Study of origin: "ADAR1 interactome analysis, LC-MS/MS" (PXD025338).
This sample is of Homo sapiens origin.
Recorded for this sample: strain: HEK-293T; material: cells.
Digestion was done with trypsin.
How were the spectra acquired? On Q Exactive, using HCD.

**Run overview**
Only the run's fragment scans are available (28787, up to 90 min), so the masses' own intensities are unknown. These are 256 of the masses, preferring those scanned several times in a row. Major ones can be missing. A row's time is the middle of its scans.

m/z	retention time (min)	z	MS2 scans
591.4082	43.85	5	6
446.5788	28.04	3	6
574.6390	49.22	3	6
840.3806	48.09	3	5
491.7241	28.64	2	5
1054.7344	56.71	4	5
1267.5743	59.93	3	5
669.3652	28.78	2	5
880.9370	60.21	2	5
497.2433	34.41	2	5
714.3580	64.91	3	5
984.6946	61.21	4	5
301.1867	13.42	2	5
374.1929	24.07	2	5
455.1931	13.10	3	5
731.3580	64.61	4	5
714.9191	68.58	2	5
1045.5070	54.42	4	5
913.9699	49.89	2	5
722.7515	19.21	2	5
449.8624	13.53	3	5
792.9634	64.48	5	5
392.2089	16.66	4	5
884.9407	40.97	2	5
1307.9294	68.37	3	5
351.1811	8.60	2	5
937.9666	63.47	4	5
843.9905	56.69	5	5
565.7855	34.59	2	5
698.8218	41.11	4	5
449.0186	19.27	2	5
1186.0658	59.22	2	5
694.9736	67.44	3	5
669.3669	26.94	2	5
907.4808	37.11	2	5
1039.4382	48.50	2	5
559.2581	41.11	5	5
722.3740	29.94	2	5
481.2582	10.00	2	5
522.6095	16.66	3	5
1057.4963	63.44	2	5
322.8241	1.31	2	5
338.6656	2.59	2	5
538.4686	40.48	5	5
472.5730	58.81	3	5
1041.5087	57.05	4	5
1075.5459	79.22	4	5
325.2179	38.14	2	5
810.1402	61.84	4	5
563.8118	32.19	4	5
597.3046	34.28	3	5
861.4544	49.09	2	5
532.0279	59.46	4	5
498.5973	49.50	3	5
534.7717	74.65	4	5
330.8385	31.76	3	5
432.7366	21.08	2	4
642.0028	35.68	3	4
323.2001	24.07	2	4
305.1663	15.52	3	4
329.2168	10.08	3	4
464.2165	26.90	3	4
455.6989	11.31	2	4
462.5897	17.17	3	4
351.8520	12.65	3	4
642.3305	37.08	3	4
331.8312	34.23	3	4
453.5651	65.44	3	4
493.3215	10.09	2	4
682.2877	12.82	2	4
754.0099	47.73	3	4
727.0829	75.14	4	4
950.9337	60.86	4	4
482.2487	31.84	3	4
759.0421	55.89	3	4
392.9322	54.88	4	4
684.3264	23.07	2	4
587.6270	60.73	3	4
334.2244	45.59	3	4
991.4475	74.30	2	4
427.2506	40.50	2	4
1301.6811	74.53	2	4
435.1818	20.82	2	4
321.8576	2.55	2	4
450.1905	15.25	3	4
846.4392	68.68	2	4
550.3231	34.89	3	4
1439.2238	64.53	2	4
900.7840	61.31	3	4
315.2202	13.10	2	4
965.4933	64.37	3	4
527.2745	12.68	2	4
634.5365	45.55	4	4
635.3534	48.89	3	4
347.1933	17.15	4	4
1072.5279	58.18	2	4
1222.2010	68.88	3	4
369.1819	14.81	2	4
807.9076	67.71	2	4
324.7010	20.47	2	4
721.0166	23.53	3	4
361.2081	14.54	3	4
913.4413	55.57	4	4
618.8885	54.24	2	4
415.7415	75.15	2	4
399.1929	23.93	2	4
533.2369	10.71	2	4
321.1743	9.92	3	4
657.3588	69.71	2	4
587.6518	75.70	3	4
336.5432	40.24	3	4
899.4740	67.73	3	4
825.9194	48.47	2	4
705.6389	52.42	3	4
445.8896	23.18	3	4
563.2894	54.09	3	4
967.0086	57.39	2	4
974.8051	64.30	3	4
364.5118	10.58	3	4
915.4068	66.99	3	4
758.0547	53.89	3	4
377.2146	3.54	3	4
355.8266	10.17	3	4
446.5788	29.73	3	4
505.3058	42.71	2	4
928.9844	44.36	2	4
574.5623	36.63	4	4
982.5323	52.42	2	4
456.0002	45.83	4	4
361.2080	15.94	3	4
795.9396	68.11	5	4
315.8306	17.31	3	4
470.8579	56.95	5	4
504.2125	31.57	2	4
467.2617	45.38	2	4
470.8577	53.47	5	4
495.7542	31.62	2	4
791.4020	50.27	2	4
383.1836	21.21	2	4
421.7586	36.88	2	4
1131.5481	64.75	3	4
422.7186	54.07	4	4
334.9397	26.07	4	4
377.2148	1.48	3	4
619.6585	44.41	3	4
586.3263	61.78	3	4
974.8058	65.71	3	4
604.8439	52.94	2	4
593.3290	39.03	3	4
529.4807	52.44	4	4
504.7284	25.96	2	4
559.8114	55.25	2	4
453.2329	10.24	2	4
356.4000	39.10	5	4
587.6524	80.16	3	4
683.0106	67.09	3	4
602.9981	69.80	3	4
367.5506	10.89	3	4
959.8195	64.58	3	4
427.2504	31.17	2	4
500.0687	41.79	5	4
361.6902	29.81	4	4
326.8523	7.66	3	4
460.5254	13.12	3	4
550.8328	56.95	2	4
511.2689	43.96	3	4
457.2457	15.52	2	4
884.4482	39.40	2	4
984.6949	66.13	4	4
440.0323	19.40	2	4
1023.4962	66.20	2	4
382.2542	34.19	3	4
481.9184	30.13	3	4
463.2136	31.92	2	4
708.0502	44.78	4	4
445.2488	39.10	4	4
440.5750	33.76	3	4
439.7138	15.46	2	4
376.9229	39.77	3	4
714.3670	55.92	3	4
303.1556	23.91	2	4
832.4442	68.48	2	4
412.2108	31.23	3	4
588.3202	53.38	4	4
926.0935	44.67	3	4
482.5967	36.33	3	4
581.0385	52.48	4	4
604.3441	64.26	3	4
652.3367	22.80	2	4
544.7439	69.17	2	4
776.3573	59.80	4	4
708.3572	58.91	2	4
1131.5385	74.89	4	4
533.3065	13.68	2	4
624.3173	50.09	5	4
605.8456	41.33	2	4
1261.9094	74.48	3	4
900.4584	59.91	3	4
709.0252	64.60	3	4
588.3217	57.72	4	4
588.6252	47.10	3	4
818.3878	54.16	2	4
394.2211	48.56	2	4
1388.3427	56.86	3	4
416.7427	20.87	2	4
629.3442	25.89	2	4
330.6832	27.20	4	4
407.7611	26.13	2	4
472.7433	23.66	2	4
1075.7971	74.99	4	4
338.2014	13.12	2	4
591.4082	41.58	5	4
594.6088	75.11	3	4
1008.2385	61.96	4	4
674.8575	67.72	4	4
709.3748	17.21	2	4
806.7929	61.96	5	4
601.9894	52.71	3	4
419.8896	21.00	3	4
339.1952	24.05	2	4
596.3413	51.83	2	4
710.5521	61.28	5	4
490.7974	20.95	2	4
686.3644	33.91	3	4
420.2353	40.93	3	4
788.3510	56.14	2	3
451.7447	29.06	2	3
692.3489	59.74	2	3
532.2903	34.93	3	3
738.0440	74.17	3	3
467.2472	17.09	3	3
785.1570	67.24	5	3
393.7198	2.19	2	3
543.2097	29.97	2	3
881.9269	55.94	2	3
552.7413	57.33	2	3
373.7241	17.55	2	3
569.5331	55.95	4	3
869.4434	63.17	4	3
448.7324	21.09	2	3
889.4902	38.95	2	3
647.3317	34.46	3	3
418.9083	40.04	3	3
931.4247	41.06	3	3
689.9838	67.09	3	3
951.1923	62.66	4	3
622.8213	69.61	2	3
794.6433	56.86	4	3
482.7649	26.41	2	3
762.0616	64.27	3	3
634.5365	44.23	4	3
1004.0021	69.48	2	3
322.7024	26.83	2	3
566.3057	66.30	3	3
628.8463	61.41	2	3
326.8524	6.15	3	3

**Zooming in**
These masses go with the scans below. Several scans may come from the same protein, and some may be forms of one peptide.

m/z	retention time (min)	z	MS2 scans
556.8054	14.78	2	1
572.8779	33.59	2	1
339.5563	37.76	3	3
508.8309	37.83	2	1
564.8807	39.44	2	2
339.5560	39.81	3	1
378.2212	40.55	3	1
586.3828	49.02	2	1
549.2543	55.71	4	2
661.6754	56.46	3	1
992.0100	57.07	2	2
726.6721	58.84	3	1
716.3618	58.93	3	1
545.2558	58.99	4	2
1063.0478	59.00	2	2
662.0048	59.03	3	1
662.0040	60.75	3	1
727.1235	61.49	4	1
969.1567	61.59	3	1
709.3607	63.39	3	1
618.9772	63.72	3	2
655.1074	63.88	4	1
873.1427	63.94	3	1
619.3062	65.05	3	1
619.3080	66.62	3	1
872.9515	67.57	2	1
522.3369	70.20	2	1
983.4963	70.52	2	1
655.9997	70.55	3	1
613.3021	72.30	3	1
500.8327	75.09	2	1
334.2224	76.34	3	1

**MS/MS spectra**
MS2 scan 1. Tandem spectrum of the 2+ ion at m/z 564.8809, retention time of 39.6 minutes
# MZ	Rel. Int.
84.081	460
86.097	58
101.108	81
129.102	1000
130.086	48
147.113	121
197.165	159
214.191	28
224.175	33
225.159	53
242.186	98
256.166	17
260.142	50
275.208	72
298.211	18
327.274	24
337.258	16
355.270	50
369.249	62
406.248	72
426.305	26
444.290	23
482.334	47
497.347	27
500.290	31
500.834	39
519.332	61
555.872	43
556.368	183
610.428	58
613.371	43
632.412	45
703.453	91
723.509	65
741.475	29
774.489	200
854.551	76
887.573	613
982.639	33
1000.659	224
Putative peptide: KILAAIIMKK - 99%
Labelled peaks:
- imm K-17, 84.081
- imm L/I, 86.097
- a1, 101.108
- y1-18, 129.102
- y1-17, 130.086
- y1, 147.113
- a2, 214.191
- b2-18, 224.175
- b2-17, 225.159
- b2, 242.186
- int. LAA, 256.166
- int. MK, 260.142
- y2, 275.208
- int. ILA, 298.211
- a3, 327.274
- b3-18, 337.258
- b3, 355.270
- int. ILAA, 369.249
- y3, 406.248
- b4, 426.305
- y8^2, 444.290
- b5, 497.347
- y9^2, 500.834
- y4, 519.332
- precursor-18^2, 555.872
- precursor-17^2, 556.368
- b6, 610.428
- y5, 632.412
- y6, 703.453
- b7, 723.509
- y7, 774.489
- b8, 854.551
- y8, 887.573
- b9, 982.639
- y9, 1000.659

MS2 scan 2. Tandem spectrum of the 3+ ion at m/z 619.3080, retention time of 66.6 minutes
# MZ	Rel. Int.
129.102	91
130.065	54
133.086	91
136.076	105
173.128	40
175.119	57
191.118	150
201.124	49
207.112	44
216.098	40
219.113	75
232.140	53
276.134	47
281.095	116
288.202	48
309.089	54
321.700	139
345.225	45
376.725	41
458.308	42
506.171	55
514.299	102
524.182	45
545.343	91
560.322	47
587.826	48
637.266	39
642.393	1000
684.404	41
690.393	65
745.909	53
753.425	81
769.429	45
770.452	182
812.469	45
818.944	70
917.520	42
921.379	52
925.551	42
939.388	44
Putative peptide: C[Carbamidomethyl]FN[Deamidated]TLTNSFQPSLLGR - 80%
Labelled peaks:
- int. SL-28, 173.128
- y1, 175.119
- int. SL, 201.124
- int. TN, 216.098
- y2, 232.140
- int. FQ, 276.134
- y6^2, 321.700
- y3, 345.225
- y7-18^2, 376.725
- y4, 458.308
- b4-18, 506.171
- b4, 524.182
- y5, 545.343
- b5, 637.266
- y6, 642.393
- y7-17, 753.425
- y7, 770.452
- y8, 917.520
- b8-18, 921.379
- b8, 939.388

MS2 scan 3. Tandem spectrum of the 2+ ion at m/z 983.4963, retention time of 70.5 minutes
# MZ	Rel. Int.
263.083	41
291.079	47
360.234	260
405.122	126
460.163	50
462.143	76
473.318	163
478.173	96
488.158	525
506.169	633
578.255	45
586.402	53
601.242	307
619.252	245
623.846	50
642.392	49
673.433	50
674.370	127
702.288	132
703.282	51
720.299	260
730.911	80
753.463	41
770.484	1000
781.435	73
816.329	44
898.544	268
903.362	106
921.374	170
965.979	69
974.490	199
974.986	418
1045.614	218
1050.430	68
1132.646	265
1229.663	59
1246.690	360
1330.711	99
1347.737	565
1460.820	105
Putative peptide: C[Pyro-carbamidomethyl]FNTLTNSFQPSLLGRK - 75%
Labelled peaks:
- a2, 263.083
- b2, 291.079
- y3, 360.234
- b3, 405.122
- y4, 473.318
- a4, 478.173
- b4-18, 488.158
- b4, 506.169
- y5, 586.402
- b5-18, 601.242
- b5, 619.252
- y11^2, 623.846
- y6, 673.433
- y12^2, 674.370
- b6-18, 702.288
- b6, 720.299
- y13^2, 730.911
- y7-17, 753.463
- y7, 770.484
- y14^2, 781.435
- b7-18, 816.329
- y8, 898.544
- b8-18, 903.362
- b8, 921.374
- precursor-18^2, 974.490
- precursor-17^2, 974.986
- y9, 1045.614
- b9-18, 1050.430
- y10, 1132.646
- y11-17, 1229.663
- y11, 1246.690
- y12-17, 1330.711
- y12, 1347.737
- y13, 1460.820

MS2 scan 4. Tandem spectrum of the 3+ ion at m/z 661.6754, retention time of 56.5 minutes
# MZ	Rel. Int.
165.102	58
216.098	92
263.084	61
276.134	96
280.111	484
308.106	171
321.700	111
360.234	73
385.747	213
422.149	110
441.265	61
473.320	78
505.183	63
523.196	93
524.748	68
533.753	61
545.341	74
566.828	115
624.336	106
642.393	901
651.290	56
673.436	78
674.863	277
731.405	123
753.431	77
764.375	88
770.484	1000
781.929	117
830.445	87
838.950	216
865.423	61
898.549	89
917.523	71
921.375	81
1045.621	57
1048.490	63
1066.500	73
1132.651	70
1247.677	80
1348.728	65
Putative peptide: C[Carbamidomethyl]FNTLTNSFQPSLLGRK - 99%
Labelled peaks:
- int. NT, 216.098
- int. FQ, 276.134
- a2, 280.111
- b2, 308.106
- y3, 360.234
- y7^2, 385.747
- b3, 422.149
- y8-17^2, 441.265
- y4, 473.320
- b4-18, 505.183
- b4, 523.196
- y10^2, 566.828
- y6, 673.436
- y7, 770.484
- y8, 898.549
- b8-17, 921.375
- y9, 1045.621
- y10, 1132.651

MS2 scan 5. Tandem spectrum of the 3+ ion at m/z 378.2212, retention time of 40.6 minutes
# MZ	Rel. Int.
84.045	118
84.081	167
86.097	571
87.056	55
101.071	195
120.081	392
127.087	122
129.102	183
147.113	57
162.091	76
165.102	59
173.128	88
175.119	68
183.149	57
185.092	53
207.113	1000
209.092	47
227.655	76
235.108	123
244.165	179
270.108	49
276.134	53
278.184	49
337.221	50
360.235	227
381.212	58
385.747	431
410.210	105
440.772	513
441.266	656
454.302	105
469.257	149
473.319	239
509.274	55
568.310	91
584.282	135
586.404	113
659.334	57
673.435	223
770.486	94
Relative to scan 4, the neutral mass is about 850.36 Da lighter. Shared peaks include scan 4's y3, y4, y6, y7 and y7^2.
Putative peptide: SFQPSLLGRK - 99%
Labelled peaks:
- imm Q-17, 84.045
- imm K-17, 84.081
- imm L/I, 86.097
- imm Q, 101.071
- imm F, 120.081
- y1-18, 129.102
- y1, 147.113
- int. PS, 185.092
- a2, 207.113
- b2, 235.108
- int. FQ, 276.134
- y6^2, 337.221
- y3, 360.235
- y7^2, 385.747
- y8-18^2, 440.772
- y8-17^2, 441.266
- y4, 473.319
- y5, 586.404
- y6, 673.435
- y7, 770.486

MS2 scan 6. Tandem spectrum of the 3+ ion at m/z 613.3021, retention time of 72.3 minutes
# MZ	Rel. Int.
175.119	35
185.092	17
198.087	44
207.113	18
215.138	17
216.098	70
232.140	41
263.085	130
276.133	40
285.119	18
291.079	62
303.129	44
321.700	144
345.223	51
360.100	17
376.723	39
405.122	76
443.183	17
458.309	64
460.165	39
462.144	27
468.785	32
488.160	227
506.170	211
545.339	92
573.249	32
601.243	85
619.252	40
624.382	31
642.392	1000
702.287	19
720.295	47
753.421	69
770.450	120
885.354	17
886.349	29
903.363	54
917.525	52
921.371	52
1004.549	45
Putative peptide: C[Pyro-carbamidomethyl]FNTLTNSFQPSLLGR - 75%
Labelled peaks:
- y1, 175.119
- int. PS, 185.092
- int. NT-18, 198.087
- int. TL, 215.138
- int. NT, 216.098
- y2, 232.140
- a2, 263.085
- int. FQ, 276.133
- int. TNS-18, 285.119
- b2, 291.079
- int. TNS, 303.129
- y6^2, 321.700
- y3, 345.223
- y7-18^2, 376.723
- b3, 405.122
- y4, 458.309
- b4-18, 488.160
- b4, 506.170
- y5, 545.339
- b5-18, 601.243
- b5, 619.252
- y6-18, 624.382
- y6, 642.392
- b6-18, 702.287
- b6, 720.295
- y7-17, 753.421
- y7, 770.450
- b8-18, 903.363
- y8, 917.525
- b8, 921.371
- y9, 1004.549

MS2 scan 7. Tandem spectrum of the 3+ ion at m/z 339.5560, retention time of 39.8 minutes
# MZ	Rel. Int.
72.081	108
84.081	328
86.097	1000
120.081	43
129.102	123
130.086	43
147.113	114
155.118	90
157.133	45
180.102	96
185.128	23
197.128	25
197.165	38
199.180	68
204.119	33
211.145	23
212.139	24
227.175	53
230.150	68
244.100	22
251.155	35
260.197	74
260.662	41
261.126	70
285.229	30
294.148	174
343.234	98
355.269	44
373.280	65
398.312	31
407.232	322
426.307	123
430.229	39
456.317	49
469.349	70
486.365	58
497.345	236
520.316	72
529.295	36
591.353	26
Compared with scan 1, this peptide measures about 112.10 Da lighter. Recurring here: scan 1's b3, b4, b5 and y1. Shifted by that mass: that scan's y3 to 294.148 (y2 here), y4 to 407.232 (y3 here), y5 to 520.316 (y4 here), y6 to 591.353 (y5 here).
Putative peptide: KILAAIIM[Oxidation]K - 99%
Labelled peaks:
- imm K-17, 84.081
- imm L/I, 86.097
- y1-18, 129.102
- y1-17, 130.086
- y1, 147.113
- int. LA-28, 157.133
- int. LA, 185.128
- int. IL-28, 199.180
- y3^2, 204.119
- int. IL, 227.175
- y4^2, 260.662
- int. IM[Oxidation], 261.126
- y2, 294.148
- y3-64, 343.234
- b3, 355.269
- a4, 398.312
- y3, 407.232
- b4, 426.307
- y4-64, 456.317
- a5, 469.349
- b5, 497.345
- y4, 520.316
- y5, 591.353
Further peaks fit a co-eluting peptide: TKEAVLLLK, charge 3, m/z 338.89; its peaks: b2 230.150, y2 260.197, y3 373.280, b4 430.229, y4 486.365, b5 529.295

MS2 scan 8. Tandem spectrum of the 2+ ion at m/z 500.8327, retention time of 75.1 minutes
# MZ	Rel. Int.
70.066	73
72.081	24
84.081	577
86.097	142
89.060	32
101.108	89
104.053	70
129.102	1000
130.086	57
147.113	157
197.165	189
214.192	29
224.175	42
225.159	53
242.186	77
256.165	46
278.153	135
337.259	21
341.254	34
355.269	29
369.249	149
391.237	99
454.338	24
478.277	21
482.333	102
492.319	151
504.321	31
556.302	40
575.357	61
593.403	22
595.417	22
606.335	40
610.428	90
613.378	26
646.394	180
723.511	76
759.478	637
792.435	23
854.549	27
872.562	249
Against scan 7, this peptide measures about 16.00 Da lighter. Shared peaks include that scan's b3 and y1. Moved by the same mass: that scan's y2 to 278.153, y3 to 391.237, y4 to 504.321, y5 to 575.357.
Putative peptide: KILAAIIMK - 99%
Labelled peaks:
- imm K-17, 84.081
- imm L/I, 86.097
- a1, 101.108
- imm M, 104.053
- y1-18, 129.102
- y1-17, 130.086
- y1, 147.113
- a2, 214.192
- b2-18, 224.175
- b2-17, 225.159
- b2, 242.186
- int. LAA, 256.165
- y2, 278.153
- b3-18, 337.259
- b3, 355.269
- int. ILAA, 369.249
- y3, 391.237
- precursor-17^2, 492.319
- y4, 504.321
- y5, 575.357
- b6-17, 593.403
- b6, 610.428
- y6, 646.394
- b7, 723.511
- y7, 759.478
- b8, 854.549
- y8, 872.562

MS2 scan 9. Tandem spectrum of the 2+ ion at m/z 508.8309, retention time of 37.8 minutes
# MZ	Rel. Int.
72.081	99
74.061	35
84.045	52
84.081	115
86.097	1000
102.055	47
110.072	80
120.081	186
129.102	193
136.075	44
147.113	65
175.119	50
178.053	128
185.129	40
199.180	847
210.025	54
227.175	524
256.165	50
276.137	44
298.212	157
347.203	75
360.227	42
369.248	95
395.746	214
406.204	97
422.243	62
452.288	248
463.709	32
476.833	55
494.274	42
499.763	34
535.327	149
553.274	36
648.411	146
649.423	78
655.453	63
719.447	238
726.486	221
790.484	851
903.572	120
Putative peptide: ILAAIIM[Oxidation]KK - 99%
Labelled peaks:
- imm K-17, 84.081
- imm L/I, 86.097
- y1-18, 129.102
- y1, 147.113
- int. LA, 185.129
- a2, 199.180
- b2, 227.175
- int. LAA, 256.165
- int. M[Oxidation]K, 276.137
- b3, 298.212
- y6^2, 360.227
- b4, 369.248
- y7^2, 395.746
- y3, 422.243
- y8^2, 452.288
- precursor-64^2, 476.833
- y4, 535.327
- y5, 648.411
- y6-64, 655.453
- y6, 719.447
- y7-64, 726.486
- y7, 790.484
- y8, 903.572

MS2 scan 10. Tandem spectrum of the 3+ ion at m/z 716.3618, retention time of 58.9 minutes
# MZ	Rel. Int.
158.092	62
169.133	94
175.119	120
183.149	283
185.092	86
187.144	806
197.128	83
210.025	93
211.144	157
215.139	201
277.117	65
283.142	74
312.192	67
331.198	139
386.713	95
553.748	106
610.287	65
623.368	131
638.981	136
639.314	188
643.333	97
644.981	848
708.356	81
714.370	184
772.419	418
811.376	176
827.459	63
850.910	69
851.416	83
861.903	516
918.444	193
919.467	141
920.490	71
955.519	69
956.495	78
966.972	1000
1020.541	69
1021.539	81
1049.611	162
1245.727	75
Putative peptide: TLPLTGSTFHDQIAMLSHR, carrying a sodium ion in place of a proton (+21.982 Da) at an undetermined site - 90%
Labelled peaks:
- y1-17, 158.092
- y1, 175.119
- int. LP-28, 183.149
- a2, 187.144
- b2-18, 197.128
- int. LP, 211.144
- b2, 215.139
- b3, 312.192
- y5, 643.333
- y17^3, 644.981
- b13-18^2, 708.356
- y6, 714.370
- y14^2, 811.376
- y7, 827.459
- y15^2, 861.903
- b17^2, 918.444
- y8, 955.519
- y17^2, 966.972

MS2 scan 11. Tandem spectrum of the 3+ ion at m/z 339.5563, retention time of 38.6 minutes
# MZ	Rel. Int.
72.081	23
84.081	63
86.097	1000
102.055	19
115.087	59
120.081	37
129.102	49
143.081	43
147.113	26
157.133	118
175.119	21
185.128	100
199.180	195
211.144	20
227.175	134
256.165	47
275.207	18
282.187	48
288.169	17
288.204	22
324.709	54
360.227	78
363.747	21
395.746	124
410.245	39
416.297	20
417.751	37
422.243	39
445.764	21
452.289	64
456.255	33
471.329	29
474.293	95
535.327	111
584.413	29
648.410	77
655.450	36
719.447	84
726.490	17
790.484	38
The same neutral mass as scan 9, in a different charge state. Shared peaks include scan 9's y3, y4, y5, y6, y6^2, y7, y7^2 and y8^2.
Putative peptide: ILAAIIM[Oxidation]KK - 99%
Labelled peaks:
- imm K-17, 84.081
- imm L/I, 86.097
- int. AA-28, 115.087
- y1-18, 129.102
- int. AA, 143.081
- y1, 147.113
- int. LA-28, 157.133
- int. LA, 185.128
- a2, 199.180
- b2, 227.175
- int. LAA, 256.165
- y2, 275.207
- y5^2, 324.709
- y6^2, 360.227
- y7-64^2, 363.747
- y7^2, 395.746
- y3, 422.243
- y8^2, 452.289
- y4-64, 471.329
- y4, 535.327
- y5-64, 584.413
- y5, 648.410
- y6-64, 655.450
- y6, 719.447
- y7-64, 726.490
- y7, 790.484

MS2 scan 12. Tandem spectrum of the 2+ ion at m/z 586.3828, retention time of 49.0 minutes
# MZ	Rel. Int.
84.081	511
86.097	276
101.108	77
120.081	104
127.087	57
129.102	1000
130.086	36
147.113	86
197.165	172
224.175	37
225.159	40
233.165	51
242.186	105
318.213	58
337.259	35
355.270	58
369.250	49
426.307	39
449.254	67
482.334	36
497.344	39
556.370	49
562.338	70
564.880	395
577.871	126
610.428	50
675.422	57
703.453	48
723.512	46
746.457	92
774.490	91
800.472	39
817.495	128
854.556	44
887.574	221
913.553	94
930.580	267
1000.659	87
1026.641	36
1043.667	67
Relative to scan 1, this peptide measures about 43.00 Da heavier. The peaks in common include that scan's b2, b3, b4, b5, b6, b7, b8 and y1. Moved by the same mass: that scan's y2 to 318.213, y3 to 449.254, y4 to 562.338, y5 to 675.422, y6 to 746.457.
Putative peptide: KILAAIIMK[Carbamyl]K - 90%
Labelled peaks:
- imm K-17, 84.081
- imm L/I, 86.097
- a1, 101.108
- y1-18, 129.102
- y1-17, 130.086
- y1, 147.113
- b2-18, 224.175
- b2-17, 225.159
- b2, 242.186
- y2, 318.213
- b3-18, 337.259
- b3, 355.270
- int. ILAA, 369.250
- b4, 426.307
- y3, 449.254
- b5, 497.344
- y4, 562.338
- precursor-17^2, 577.871
- b6, 610.428
- y5, 675.422
- b7, 723.512
- y6, 746.457
- y7-17, 800.472
- y7, 817.495
- b8, 854.556
- y8-17, 913.553
- y8, 930.580
- y9-17, 1026.641
- y9, 1043.667

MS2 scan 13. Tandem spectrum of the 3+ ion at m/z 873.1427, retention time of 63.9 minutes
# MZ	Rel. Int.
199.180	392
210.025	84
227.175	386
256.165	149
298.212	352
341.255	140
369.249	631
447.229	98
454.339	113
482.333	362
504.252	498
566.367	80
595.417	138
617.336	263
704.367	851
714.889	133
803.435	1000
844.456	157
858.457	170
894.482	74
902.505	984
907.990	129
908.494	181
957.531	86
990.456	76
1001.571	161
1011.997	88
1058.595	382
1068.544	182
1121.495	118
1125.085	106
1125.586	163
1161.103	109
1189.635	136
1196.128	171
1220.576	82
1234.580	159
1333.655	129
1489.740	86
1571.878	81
Relative to scan 9, this peptide measures about 1600.76 Da heavier. Recurring here: scan 9's b2, b3 and b4. Shifted by that mass, divided by the ion's charge: scan 9's y7^2 to 1196.128 (y23^2 here).
Putative peptide: ILAAIIMKKDSEDMGVVVSLGTGNR - 99%
Labelled peaks:
- a2, 199.180
- b2, 227.175
- int. LAA, 256.165
- b3, 298.212
- a4, 341.255
- b4, 369.249
- y4, 447.229
- a5, 454.339
- b5, 482.333
- y5, 504.252
- b6, 595.417
- y6, 617.336
- y7, 704.367
- b13^2, 714.889
- y8, 803.435
- b16^2, 858.457
- y9, 902.505
- b17^2, 907.990
- b17^2 isotope, 908.494
- b18^2, 957.531
- y10, 1001.571
- y19^2, 1011.997
- y11, 1058.595
- y20^2, 1068.544
- y21^2, 1125.085
- y21^2 isotope, 1125.586
- y12, 1189.635
- y23^2, 1196.128

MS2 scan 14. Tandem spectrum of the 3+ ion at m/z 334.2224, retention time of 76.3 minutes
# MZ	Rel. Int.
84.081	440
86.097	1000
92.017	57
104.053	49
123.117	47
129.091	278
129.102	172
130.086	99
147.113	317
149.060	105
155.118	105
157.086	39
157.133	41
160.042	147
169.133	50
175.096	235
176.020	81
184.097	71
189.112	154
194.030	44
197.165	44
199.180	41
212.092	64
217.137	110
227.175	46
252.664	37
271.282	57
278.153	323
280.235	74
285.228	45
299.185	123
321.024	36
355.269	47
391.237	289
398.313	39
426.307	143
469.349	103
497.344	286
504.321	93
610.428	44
The same neutral mass as scan 8, in a different charge state. Recurring here: that scan's b3, b6, y1, y2, y3 and y4.
Putative peptide: KILAAIIMK - 90%
Labelled peaks:
- imm K-17, 84.081
- imm L/I, 86.097
- imm M, 104.053
- y1-18, 129.102
- y1-17, 130.086
- y1, 147.113
- b3-18^2, 169.133
- int. IL-28, 199.180
- int. IL, 227.175
- y4^2, 252.664
- y2, 278.153
- b3, 355.269
- y3, 391.237
- a4, 398.313
- b4, 426.307
- a5, 469.349
- b5, 497.344
- y4, 504.321
- b6, 610.428

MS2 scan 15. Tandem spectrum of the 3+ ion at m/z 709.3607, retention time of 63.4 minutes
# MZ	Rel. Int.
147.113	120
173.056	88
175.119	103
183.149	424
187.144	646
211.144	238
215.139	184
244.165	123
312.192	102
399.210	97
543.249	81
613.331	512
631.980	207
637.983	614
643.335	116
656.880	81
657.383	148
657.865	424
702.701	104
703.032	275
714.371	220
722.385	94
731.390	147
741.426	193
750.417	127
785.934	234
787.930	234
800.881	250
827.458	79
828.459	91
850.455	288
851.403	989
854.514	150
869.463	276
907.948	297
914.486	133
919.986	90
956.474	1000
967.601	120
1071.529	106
Against scan 10, this peptide measures about 21.00 Da lighter. The peaks in common include scan 10's b2, b3, y1, y5, y6 and y7. Shifted by that mass, divided by the ion's charge: that scan's b17^2 to 907.948, y14^2 to 800.881, y15^2 to 851.403, y17^2 to 956.474, y17^3 to 637.983.
Putative peptide: TLPLTGSTFHDQ[Deamidated]IAMLSHR - 95%
Labelled peaks:
- y1, 175.119
- int. LP-28, 183.149
- a2, 187.144
- int. LP, 211.144
- b2, 215.139
- b3, 312.192
- y3, 399.210
- y17^3, 637.983
- y5, 643.335
- y6, 714.371
- y14^2, 800.881
- y7, 827.458
- y15^2, 851.403
- b17^2, 907.948
- y17^2, 956.474
- y9, 1071.529

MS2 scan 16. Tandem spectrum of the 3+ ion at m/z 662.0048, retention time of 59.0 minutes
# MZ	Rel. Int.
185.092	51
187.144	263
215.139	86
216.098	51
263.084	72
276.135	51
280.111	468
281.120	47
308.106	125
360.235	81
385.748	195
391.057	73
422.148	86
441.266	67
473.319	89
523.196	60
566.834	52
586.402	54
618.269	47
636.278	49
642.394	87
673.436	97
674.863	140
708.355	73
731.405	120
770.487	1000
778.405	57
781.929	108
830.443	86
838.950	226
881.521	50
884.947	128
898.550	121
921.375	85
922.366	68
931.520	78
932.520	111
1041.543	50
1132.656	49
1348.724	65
Relative to scan 4, this peptide measures about 0.99 Da heavier. Shared peaks include scan 4's b3, b4, y3, y4, y6, y7, y7^2 and y8.
Putative peptide: C[Carbamidomethyl]FNTLTN[Deamidated]SFQPSLLGRK - 95%
Labelled peaks:
- int. PS, 185.092
- int. TL-28, 187.144
- int. TL, 215.139
- int. NT, 216.098
- int. FQ, 276.135
- a2, 280.111
- b2, 308.106
- y3, 360.235
- y7^2, 385.748
- b3, 422.148
- y8-17^2, 441.266
- y4, 473.319
- b4, 523.196
- y5, 586.402
- b5-18, 618.269
- b5, 636.278
- y6, 673.436
- y12^2, 674.863
- y13^2, 731.405
- y7, 770.487
- y14^2, 781.929
- y15-17^2, 830.443
- y15^2, 838.950
- y8-17, 881.521
- y8, 898.550
- b8-18, 921.375
- b8-17, 922.366
- y12, 1348.724

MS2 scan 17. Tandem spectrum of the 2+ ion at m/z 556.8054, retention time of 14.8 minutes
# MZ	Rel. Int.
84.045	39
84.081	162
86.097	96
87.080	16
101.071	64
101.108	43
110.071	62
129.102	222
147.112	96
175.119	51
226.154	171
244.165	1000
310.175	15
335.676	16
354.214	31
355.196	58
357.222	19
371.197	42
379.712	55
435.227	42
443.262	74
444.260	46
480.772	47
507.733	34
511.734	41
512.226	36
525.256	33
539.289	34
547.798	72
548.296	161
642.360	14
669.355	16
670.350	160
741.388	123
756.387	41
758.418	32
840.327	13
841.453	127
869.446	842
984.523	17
Putative peptide: LSRSPEAQPK - 99%
Labelled peaks:
- imm E-18, 84.045
- imm K-17, 84.081
- imm L/I, 86.097
- imm Q, 101.071
- imm K, 101.108
- y1-18, 129.102
- y1, 147.112
- y2-18, 226.154
- y2, 244.165
- b6^2, 335.676
- y3-18, 354.214
- y3-17, 355.196
- b3, 357.222
- b7^2, 371.197
- b8^2, 435.227
- y4, 443.262
- b4, 444.260
- precursor-18^2, 547.798
- precursor-17^2, 548.296
- a6, 642.360
- y6, 669.355
- b6, 670.350
- b7, 741.388
- y7, 756.387
- a8, 841.453
- b8, 869.446

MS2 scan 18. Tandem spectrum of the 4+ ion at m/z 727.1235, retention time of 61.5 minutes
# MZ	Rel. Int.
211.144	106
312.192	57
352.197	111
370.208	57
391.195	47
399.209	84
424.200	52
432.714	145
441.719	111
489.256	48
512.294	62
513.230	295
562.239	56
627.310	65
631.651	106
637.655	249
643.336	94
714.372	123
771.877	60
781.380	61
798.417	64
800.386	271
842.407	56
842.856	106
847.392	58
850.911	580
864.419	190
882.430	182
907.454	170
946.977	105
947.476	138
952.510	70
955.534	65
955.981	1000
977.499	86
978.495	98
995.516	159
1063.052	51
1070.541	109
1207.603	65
Against scan 15, this peptide measures about 779.40 Da heavier. Recurring here: scan 15's y3, y5 and y6.
Putative peptide: SPEAQPK[Carbamyl]TLPLTGSTFHDQIAMLSHR - 70% or [Carbamyl]-SPEAQPKTLPLTGSTFHDQIAMLSHR - 10%
The peaks do not settle the modification site.
Labelled peaks for the first candidate:
- int. LP, 211.144
- int. TLP, 312.192
- int. PK[Carbamyl]T-18, 352.197
- int. PK[Carbamyl]T, 370.208
- b7^2, 391.195
- y3, 399.209
- b8-18^2, 432.714
- b8^2, 441.719
- b9-18^2, 489.256
- y4, 512.294
- b5, 513.230
- y17^3, 637.655
- y5, 643.336
- y6, 714.372
- y13^2, 771.877
- b7, 781.380
- y21^3, 798.417
- y14^2, 800.386
- y15-17^2, 842.407
- y15^2, 850.911
- b8-18, 864.419
- b8, 882.430
- y16^2, 907.454
- y17-18^2, 946.977
- y17-18^2 isotope, 947.476
- y17^2, 955.981
- b9-18, 977.499
- b9-17, 978.495
- b9, 995.516
- y19^2, 1063.052
- y9, 1070.541
- y10, 1207.603

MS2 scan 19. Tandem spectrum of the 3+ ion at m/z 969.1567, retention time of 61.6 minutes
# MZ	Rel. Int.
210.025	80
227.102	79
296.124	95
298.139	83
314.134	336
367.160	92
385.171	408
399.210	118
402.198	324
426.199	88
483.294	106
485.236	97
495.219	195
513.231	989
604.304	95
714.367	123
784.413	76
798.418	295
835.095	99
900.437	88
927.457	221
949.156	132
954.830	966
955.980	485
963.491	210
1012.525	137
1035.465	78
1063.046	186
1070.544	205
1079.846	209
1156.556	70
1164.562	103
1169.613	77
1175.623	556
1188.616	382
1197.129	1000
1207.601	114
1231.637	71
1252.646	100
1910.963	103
Putative peptide: SPEAQPK[Carbamyl]TLPLTGSTFHDQIAMLSHR - 40%
Labelled peaks:
- int. PE, 227.102
- b3-18, 296.124
- int. PEA, 298.139
- b3, 314.134
- b4-18, 367.160
- b4, 385.171
- y3, 399.210
- int. PEAQ, 426.199
- int. PK[Carbamyl]TL, 483.294
- a5, 485.236
- b5-18, 495.219
- b5, 513.231
- y10^2, 604.304
- y6, 714.367
- y17^2, 955.980
- precursor-17^3, 963.491
- y18^2, 1012.525
- y19^2, 1063.046
- y9, 1070.544
- b11-17, 1188.616
- y21^2, 1197.129
- y10, 1207.601
- y22-17^2, 1252.646
- y17, 1910.963

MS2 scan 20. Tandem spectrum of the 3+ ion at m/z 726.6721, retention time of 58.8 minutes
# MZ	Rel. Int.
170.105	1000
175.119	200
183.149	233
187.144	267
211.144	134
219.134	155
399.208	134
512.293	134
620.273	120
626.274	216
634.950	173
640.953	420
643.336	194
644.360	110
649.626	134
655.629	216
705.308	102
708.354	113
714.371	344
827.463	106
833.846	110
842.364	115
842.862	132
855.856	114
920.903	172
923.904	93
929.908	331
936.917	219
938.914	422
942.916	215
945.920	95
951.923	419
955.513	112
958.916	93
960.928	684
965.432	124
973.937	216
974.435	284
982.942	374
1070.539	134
Putative peptide: TLPLTGSTFHDQIAMLSHR plus an iron(III) ion in place of three protons (+52.911 Da), site not determined - 40%
Labelled peaks:
- y1, 175.119
- a2, 187.144
- y3, 399.208
- y4, 512.293
- y5, 643.336
- y6, 714.371
- y7, 827.463
- y8, 955.513

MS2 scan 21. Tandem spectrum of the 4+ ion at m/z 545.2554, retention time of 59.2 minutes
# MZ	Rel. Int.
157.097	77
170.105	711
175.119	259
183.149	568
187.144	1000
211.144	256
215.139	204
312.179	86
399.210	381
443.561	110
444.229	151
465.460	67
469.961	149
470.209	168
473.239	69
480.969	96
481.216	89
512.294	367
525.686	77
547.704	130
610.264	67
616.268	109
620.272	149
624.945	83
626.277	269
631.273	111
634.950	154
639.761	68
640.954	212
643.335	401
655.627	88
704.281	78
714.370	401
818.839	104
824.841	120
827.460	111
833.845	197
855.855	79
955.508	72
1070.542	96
Relative to scan 10, the neutral mass is about 30.93 Da heavier. Recurring here: that scan's b2, y1, y5, y6, y7 and y8.
Putative peptide: TLPLTGSTFHDQIAMLSHR with an iron(III) ion in place of three protons (+52.911 Da) (unlocalised) - 90%
Labelled peaks:
- y1, 175.119
- int. LP-28, 183.149
- a2, 187.144
- int. LP, 211.144
- b2, 215.139
- y2, 312.179
- y3, 399.210
- int. QIAM, 444.229
- y4, 512.294
- y5, 643.335
- y11^2, 704.281
- y6, 714.370
- b15-18^2, 824.841
- y7, 827.460
- b15^2, 833.845
- y8, 955.508

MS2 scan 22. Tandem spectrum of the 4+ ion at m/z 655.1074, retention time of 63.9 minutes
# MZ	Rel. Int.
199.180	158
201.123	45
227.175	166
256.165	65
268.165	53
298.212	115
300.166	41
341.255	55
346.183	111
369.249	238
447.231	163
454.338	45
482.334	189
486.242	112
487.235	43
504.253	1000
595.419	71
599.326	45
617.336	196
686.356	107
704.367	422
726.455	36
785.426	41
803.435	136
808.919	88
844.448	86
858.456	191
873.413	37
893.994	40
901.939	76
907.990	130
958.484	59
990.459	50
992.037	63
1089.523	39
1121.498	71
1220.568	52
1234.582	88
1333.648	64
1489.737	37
The same neutral mass as scan 13, at another charge and at about the same time. Recurring here: scan 13's b6, b16^2, b17^2, y4, y5, y6, y7 and y8.
Putative peptide: ILAAIIMKKDSEDMGVVVSLGTGNR - 99%
Labelled peaks:
- a2, 199.180
- int. SL, 201.123
- b2, 227.175
- int. LAA, 256.165
- b3, 298.212
- y6-18^2, 300.166
- a4, 341.255
- y3, 346.183
- b4, 369.249
- y4, 447.231
- a5, 454.338
- b5, 482.334
- y5-18, 486.242
- y5, 504.253
- b6, 595.419
- y6-18, 599.326
- y6, 617.336
- y7-18, 686.356
- y7, 704.367
- b7, 726.455
- y8-18, 785.426
- y8, 803.435
- b15^2, 808.919
- b16^2, 858.456
- b17^2, 907.990
- b19-18^2, 992.037

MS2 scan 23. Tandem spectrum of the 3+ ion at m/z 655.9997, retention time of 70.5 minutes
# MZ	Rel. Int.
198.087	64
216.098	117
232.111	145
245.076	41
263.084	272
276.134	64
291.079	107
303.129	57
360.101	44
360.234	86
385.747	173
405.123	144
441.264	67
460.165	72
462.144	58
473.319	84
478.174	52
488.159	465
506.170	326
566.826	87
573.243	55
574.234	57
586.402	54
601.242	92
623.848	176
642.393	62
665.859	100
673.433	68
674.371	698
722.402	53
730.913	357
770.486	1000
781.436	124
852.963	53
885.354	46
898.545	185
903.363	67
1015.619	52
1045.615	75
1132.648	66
Against scan 4, this peptide measures about 17.03 Da lighter. Shared peaks include scan 4's y4, y6, y7, y7^2, y8, y9, y10 and y10^2. Shifted by that mass: scan 4's b2 to 291.079, b3 to 405.123, b4 to 506.170.
Putative peptide: C[Pyro-carbamidomethyl]FNTLTNSFQPSLLGRK - 75%
Labelled peaks:
- int. NT-18, 198.087
- int. NT, 216.098
- a2, 263.084
- int. FQ, 276.134
- b2, 291.079
- int. TNS, 303.129
- y3, 360.234
- y7^2, 385.747
- b3, 405.123
- y8-17^2, 441.264
- y4, 473.319
- a4, 478.174
- b4-18, 488.159
- b4, 506.170
- y10^2, 566.826
- y5, 586.402
- b5-18, 601.242
- y11^2, 623.848
- y12-17^2, 665.859
- y6, 673.433
- y12^2, 674.371
- y13-17^2, 722.402
- y13^2, 730.913
- y7, 770.486
- y14^2, 781.436
- y8, 898.545
- b8-18, 903.363
- y9, 1045.615
- y10, 1132.648

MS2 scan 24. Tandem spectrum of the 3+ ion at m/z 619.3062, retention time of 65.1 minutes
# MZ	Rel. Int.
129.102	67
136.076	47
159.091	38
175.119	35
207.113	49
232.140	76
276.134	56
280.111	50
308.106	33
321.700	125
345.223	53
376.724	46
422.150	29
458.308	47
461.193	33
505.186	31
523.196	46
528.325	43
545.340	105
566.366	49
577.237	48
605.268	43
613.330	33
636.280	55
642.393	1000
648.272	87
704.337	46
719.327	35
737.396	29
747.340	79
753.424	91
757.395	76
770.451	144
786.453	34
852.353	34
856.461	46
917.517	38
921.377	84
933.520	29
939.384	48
Against scan 16, this peptide measures about 128.10 Da lighter. The peaks in common include scan 16's b2, b3, b4 and b5. Shifted by that mass: scan 16's y3 to 232.140 (y2 here), y4 to 345.223 (y3 here), y5 to 458.308 (y4 here), y6 to 545.340 (y5 here), y7 to 642.393 (y6 here).
Putative peptide: C[Carbamidomethyl]FNTLTN[Deamidated]SFQPSLLGR - 98%
Labelled peaks:
- y1, 175.119
- y2, 232.140
- int. FQ, 276.134
- a2, 280.111
- b2, 308.106
- y6^2, 321.700
- y3, 345.223
- y7-18^2, 376.724
- b3, 422.150
- y4, 458.308
- b4-18, 505.186
- b4, 523.196
- y5, 545.340
- b5, 636.280
- y6, 642.393
- y7-17, 753.424
- y7, 770.451
- b7, 852.353
- y8, 917.517
- b8-18, 921.377
- b8, 939.384

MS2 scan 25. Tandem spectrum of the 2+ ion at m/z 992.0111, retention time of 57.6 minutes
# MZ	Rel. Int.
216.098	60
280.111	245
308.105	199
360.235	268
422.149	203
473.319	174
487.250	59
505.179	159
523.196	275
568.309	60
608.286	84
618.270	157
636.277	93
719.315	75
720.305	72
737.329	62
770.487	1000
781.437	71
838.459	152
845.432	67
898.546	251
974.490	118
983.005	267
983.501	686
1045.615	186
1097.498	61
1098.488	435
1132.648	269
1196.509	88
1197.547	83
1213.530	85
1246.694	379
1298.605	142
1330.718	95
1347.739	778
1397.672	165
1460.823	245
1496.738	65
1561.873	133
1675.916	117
Same neutral mass as scan 4, at another charge. Shared peaks include that scan's b3, b4, y3, y4, y7, y8, y9 and y10.
Putative peptide: C[Carbamidomethyl]FNTLTNSFQPSLLGRK - 99%
Labelled peaks:
- int. NT, 216.098
- a2, 280.111
- b2, 308.105
- y3, 360.235
- b3, 422.149
- y4, 473.319
- b4, 523.196
- a5, 608.286
- b5-18, 618.270
- b5, 636.277
- b6-18, 719.315
- b6-17, 720.305
- b6, 737.329
- y7, 770.487
- y14^2, 781.437
- y15^2, 838.459
- y8, 898.546
- precursor-18^2, 983.005
- precursor-17^2, 983.501
- y9, 1045.615
- y10, 1132.648
- b10-17, 1196.509
- b10, 1213.530
- y11, 1246.694
- y12-17, 1330.718
- y12, 1347.739
- y13, 1460.823
- y14, 1561.873
- y15, 1675.916

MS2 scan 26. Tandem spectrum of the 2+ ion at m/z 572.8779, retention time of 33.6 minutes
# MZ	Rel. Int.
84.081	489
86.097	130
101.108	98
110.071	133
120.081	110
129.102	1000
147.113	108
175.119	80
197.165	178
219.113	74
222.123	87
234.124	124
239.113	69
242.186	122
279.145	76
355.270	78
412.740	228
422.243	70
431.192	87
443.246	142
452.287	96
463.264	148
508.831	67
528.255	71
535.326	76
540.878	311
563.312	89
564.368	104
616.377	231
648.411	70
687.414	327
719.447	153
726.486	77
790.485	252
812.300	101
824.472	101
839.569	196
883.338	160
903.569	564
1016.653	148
Against scan 1, this peptide measures about 15.99 Da heavier. Shared peaks include scan 1's b2, b3 and y1. Moved by the same mass: that scan's y3 to 422.243, y4 to 535.326, y5 to 648.411, y6 to 719.447, y7 to 790.485.
Putative peptide: KILAAIIM[Oxidation]KK - 99%
Labelled peaks:
- imm K-17, 84.081
- imm L/I, 86.097
- a1, 101.108
- y1-18, 129.102
- y1, 147.113
- b2, 242.186
- b3, 355.270
- y3, 422.243
- y8^2, 452.287
- y9^2, 508.831
- y4, 535.326
- precursor-64^2, 540.878
- precursor-17^2, 564.368
- y5, 648.411
- y6, 719.447
- y7-64, 726.486
- y7, 790.485
- y8-64, 839.569
- y8, 903.569
- y9, 1016.653
Further peaks fit a co-eluting peptide: FATHAAALSVR, charge 2, m/z 572.32; its peaks: y1 175.119, b2 219.113, b5 528.255, y6 616.377, y7 687.414, y8 824.472

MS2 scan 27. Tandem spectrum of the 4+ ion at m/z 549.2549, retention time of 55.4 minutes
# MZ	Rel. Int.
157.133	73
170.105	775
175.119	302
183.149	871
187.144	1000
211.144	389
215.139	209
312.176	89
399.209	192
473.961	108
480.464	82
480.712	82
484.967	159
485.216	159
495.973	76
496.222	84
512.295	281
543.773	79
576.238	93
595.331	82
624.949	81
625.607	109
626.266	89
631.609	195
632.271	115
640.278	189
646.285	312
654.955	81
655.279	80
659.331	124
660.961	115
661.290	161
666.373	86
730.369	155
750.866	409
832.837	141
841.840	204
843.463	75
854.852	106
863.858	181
Putative peptide: TLPLTGSTFHDQIAM[Oxidation]LSHR and an iron(III) ion in place of three protons (+52.911 Da), position not fixed by the fragments - 40%
Labelled peaks:
- y1, 175.119
- a2, 187.144
- b2, 215.139
- y2, 312.176
- y3, 399.209
- int. M[Oxidation]LSH, 485.216
- y4, 512.295
- y5-64, 595.331
- y5, 659.331
- y6-64, 666.373
- y6, 730.369
- y7, 843.463

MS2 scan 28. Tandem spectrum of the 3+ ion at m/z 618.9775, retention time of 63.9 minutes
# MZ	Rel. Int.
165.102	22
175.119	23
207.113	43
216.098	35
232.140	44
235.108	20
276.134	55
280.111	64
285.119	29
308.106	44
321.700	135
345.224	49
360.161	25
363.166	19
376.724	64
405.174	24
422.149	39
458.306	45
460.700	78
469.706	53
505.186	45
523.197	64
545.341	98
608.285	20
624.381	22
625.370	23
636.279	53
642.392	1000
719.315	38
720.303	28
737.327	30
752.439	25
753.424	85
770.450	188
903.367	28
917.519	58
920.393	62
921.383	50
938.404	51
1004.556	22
Relative to scan 24, this peptide measures about 0.99 Da lighter. Recurring here: scan 24's y2, y3, y4, y5, y6, y6^2, y7 and y8. Moved by the same mass: scan 24's b8 to 938.404.
Putative peptide: C[Carbamidomethyl]FNTLTNSFQPSLLGR - 99%
Labelled peaks:
- y1, 175.119
- int. SF-28, 207.113
- int. NT, 216.098
- y2, 232.140
- int. SF, 235.108
- int. FQ, 276.134
- a2, 280.111
- b2, 308.106
- y6^2, 321.700
- y3, 345.224
- int. FNT, 363.166
- y7-18^2, 376.724
- b3, 422.149
- y4, 458.306
- b4-18, 505.186
- b4, 523.197
- y5, 545.341
- a5, 608.285
- y6-18, 624.381
- y6-17, 625.370
- b5, 636.279
- y6, 642.392
- b6-18, 719.315
- b6-17, 720.303
- b6, 737.327
- y7-18, 752.439
- y7-17, 753.424
- y7, 770.450
- y8, 917.519
- b8-18, 920.393
- b8-17, 921.383
- b8, 938.404
- y9, 1004.556

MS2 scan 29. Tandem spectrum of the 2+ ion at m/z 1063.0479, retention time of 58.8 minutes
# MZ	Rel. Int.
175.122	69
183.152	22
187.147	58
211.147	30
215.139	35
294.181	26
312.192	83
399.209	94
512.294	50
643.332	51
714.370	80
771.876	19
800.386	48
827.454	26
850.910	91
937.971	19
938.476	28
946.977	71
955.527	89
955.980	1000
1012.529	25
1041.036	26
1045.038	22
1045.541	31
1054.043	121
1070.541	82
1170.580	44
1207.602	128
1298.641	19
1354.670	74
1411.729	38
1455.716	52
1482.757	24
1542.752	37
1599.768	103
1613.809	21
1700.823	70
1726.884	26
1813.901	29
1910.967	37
Against scan 15, the neutral mass is about 0.98 Da lighter. Shared peaks include scan 15's b2, b3, y1, y3, y5, y6 and y7. Shifted by that mass, divided by the ion's charge: scan 15's y9 to 1070.541, y14^2 to 800.386, y15^2 to 850.910, y17^2 to 955.980.
Putative peptide: TLPLTGSTFHDQIAMLSHR - 99%
Labelled peaks:
- y1, 175.122
- a2, 187.147
- b2, 215.139
- b3-18, 294.181
- b3, 312.192
- y3, 399.209
- y4, 512.294
- y5, 643.332
- y6, 714.370
- y13^2, 771.876
- y14^2, 800.386
- y7, 827.454
- y15^2, 850.910
- y8-17, 938.476
- y17-18^2, 946.977
- y8, 955.527
- y17^2, 955.980
- y18^2, 1012.529
- precursor-18^2, 1054.043
- y9, 1070.541
- b11, 1170.580
- y10, 1207.602
- b12, 1298.641
- y11, 1354.670
- b13, 1411.729
- y12, 1455.716
- b14, 1482.757
- y13, 1542.752
- y14, 1599.768
- b15, 1613.809
- y15, 1700.823
- b16, 1726.884
- b17, 1813.901
- y17, 1910.967

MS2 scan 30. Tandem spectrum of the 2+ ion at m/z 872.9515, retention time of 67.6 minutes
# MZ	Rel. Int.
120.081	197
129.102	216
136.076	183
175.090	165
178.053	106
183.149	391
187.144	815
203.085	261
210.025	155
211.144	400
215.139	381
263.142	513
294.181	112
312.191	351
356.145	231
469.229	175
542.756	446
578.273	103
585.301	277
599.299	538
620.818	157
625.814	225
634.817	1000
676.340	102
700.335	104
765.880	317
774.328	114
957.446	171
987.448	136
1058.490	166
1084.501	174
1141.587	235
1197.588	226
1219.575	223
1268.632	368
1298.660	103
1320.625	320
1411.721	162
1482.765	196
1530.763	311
Compared with scan 29, the neutral mass is about 380.19 Da lighter. Recurring here: scan 29's b2, b3, b13 and b14. Shifted by that mass, divided by the ion's charge: scan 29's y5 to 263.142 (y2 here), y14 to 1219.575 (y11 here), y15 to 1320.625 (y12 here), y17 to 1530.763 (y14 here), y17^2 to 765.880 (y14^2 here).
Putative peptide: TLPLTGSTFHDQIAML - 90%
Labelled peaks:
- imm F, 120.081
- int. AM-28, 175.090
- int. LP-28, 183.149
- a2, 187.144
- int. AM, 203.085
- int. LP, 211.144
- b2, 215.139
- y2, 263.142
- b3-18, 294.181
- b3, 312.191
- y14^2, 765.880
- y8-17, 957.446
- y9-17, 1058.490
- y11, 1219.575
- y12, 1320.625
- b13, 1411.721
- b14, 1482.765
- y14, 1530.763

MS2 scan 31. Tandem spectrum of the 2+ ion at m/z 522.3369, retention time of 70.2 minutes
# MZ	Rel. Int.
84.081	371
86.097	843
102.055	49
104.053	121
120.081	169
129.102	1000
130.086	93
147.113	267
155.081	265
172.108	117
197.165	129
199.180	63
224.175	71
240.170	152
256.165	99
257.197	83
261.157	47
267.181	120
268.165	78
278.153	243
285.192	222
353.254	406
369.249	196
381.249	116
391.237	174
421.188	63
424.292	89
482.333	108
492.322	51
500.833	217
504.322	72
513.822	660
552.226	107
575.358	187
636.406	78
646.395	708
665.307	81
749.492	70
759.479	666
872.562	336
Against scan 8, this peptide measures about 43.01 Da heavier. The peaks in common include that scan's y1, y2, y3, y4, y5, y6, y7 and y8. Moved by the same mass: that scan's b2 to 285.192.
Putative peptide: [Carbamyl]-KILAAIIMK - 90%
Labelled peaks:
- imm K-17, 84.081
- imm L/I, 86.097
- imm M, 104.053
- y1-18, 129.102
- y1-17, 130.086
- y1, 147.113
- b1, 172.108
- int. LAA, 256.165
- a2, 257.197
- b2-18, 267.181
- b2-17, 268.165
- y2, 278.153
- b2, 285.192
- int. ILAA, 369.249
- b3-17, 381.249
- y3, 391.237
- y4, 504.322
- precursor-17^2, 513.822
- y5, 575.358
- b6-17, 636.406
- y6, 646.395
- b7-17, 749.492
- y7, 759.479
- y8, 872.562

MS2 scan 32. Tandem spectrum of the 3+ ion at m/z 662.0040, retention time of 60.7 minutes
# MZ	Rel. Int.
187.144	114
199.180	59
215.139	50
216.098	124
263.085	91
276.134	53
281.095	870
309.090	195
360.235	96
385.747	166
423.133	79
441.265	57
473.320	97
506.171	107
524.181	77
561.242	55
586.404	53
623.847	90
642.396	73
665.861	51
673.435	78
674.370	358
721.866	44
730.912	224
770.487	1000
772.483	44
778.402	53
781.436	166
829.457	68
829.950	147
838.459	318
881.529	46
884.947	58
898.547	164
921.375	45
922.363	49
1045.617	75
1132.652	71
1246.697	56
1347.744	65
Putative peptide: no confident match

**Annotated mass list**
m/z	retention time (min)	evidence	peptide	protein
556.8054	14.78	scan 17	LSRSPEAQPK	ADAR
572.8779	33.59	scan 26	KILAAIIM[Oxidation]KK	ADAR
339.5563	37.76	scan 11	ILAAIIM[Oxidation]KK	ADAR
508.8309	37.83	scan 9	ILAAIIM[Oxidation]KK	ADAR
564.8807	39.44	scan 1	KILAAIIMKK	ADAR
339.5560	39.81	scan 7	KILAAIIM[Oxidation]K	ADAR
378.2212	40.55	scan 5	SFQPSLLGRK	ADAR
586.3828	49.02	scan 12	KILAAIIMK[Carbamyl]K	ADAR
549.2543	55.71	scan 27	TLPLTGSTFHDQIAM[Oxidation]LSHR plus an iron(III) ion in place of three protons (+52.911 Da), site not determined (only a guess)	ADAR, if the peptide is right
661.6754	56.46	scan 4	C[Carbamidomethyl]FNTLTNSFQPSLLGRK	ADAR
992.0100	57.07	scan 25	C[Carbamidomethyl]FNTLTNSFQPSLLGRK	ADAR
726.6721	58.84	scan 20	TLPLTGSTFHDQIAMLSHR and an iron(III) ion in place of three protons (+52.911 Da), position not fixed by the fragments (only a guess)	ADAR, if the peptide is right
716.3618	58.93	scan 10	TLPLTGSTFHDQIAMLSHR, carrying a sodium ion in place of a proton (+21.982 Da) at an undetermined site	ADAR
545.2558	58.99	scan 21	TLPLTGSTFHDQIAMLSHR plus an iron(III) ion in place of three protons (+52.911 Da), site not determined	ADAR
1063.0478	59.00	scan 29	TLPLTGSTFHDQIAMLSHR	ADAR
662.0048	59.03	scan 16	C[Carbamidomethyl]FNTLTN[Deamidated]SFQPSLLGRK	ADAR
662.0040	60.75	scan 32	unknown	-
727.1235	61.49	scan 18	SPEAQPK[Carbamyl]TLPLTGSTFHDQIAMLSHR (site uncertain)	ADAR
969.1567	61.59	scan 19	SPEAQPK[Carbamyl]TLPLTGSTFHDQIAMLSHR (only a guess)	ADAR, if the peptide is right
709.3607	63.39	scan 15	TLPLTGSTFHDQ[Deamidated]IAMLSHR	ADAR
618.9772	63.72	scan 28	C[Carbamidomethyl]FNTLTNSFQPSLLGR	ADAR
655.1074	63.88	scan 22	ILAAIIMKKDSEDMGVVVSLGTGNR	ADAR
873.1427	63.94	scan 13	ILAAIIMKKDSEDMGVVVSLGTGNR	ADAR
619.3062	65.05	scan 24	C[Carbamidomethyl]FNTLTN[Deamidated]SFQPSLLGR	ADAR
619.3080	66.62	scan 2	C[Carbamidomethyl]FN[Deamidated]TLTNSFQPSLLGR (uncertain)	ADAR, if the peptide is right
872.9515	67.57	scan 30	TLPLTGSTFHDQIAML	ADAR
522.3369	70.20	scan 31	[Carbamyl]-KILAAIIMK	ADAR
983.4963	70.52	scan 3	C[Pyro-carbamidomethyl]FNTLTNSFQPSLLGRK (uncertain)	ADAR, if the peptide is right
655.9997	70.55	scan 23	C[Pyro-carbamidomethyl]FNTLTNSFQPSLLGRK (uncertain)	ADAR, if the peptide is right
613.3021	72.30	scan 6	C[Pyro-carbamidomethyl]FNTLTNSFQPSLLGR (uncertain)	ADAR, if the peptide is right
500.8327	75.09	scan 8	KILAAIIMK	ADAR
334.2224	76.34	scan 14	KILAAIIMK	ADAR

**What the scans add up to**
- Scans 1, 4, 5, 7, 8, 9, 10, 11, 12, 13, 14, 15, 16, 17, 18, 21, 22, 24, 25, 26, 28, 29, 30 and 31: 11 peptides of Double-stranded RNA-specific adenosine deaminase (ADAR, P55265). These scans cover residues 822-892 of its 1226 residues. Scans 2, 3, 6, 19, 20, 23 and 27 may belong here too.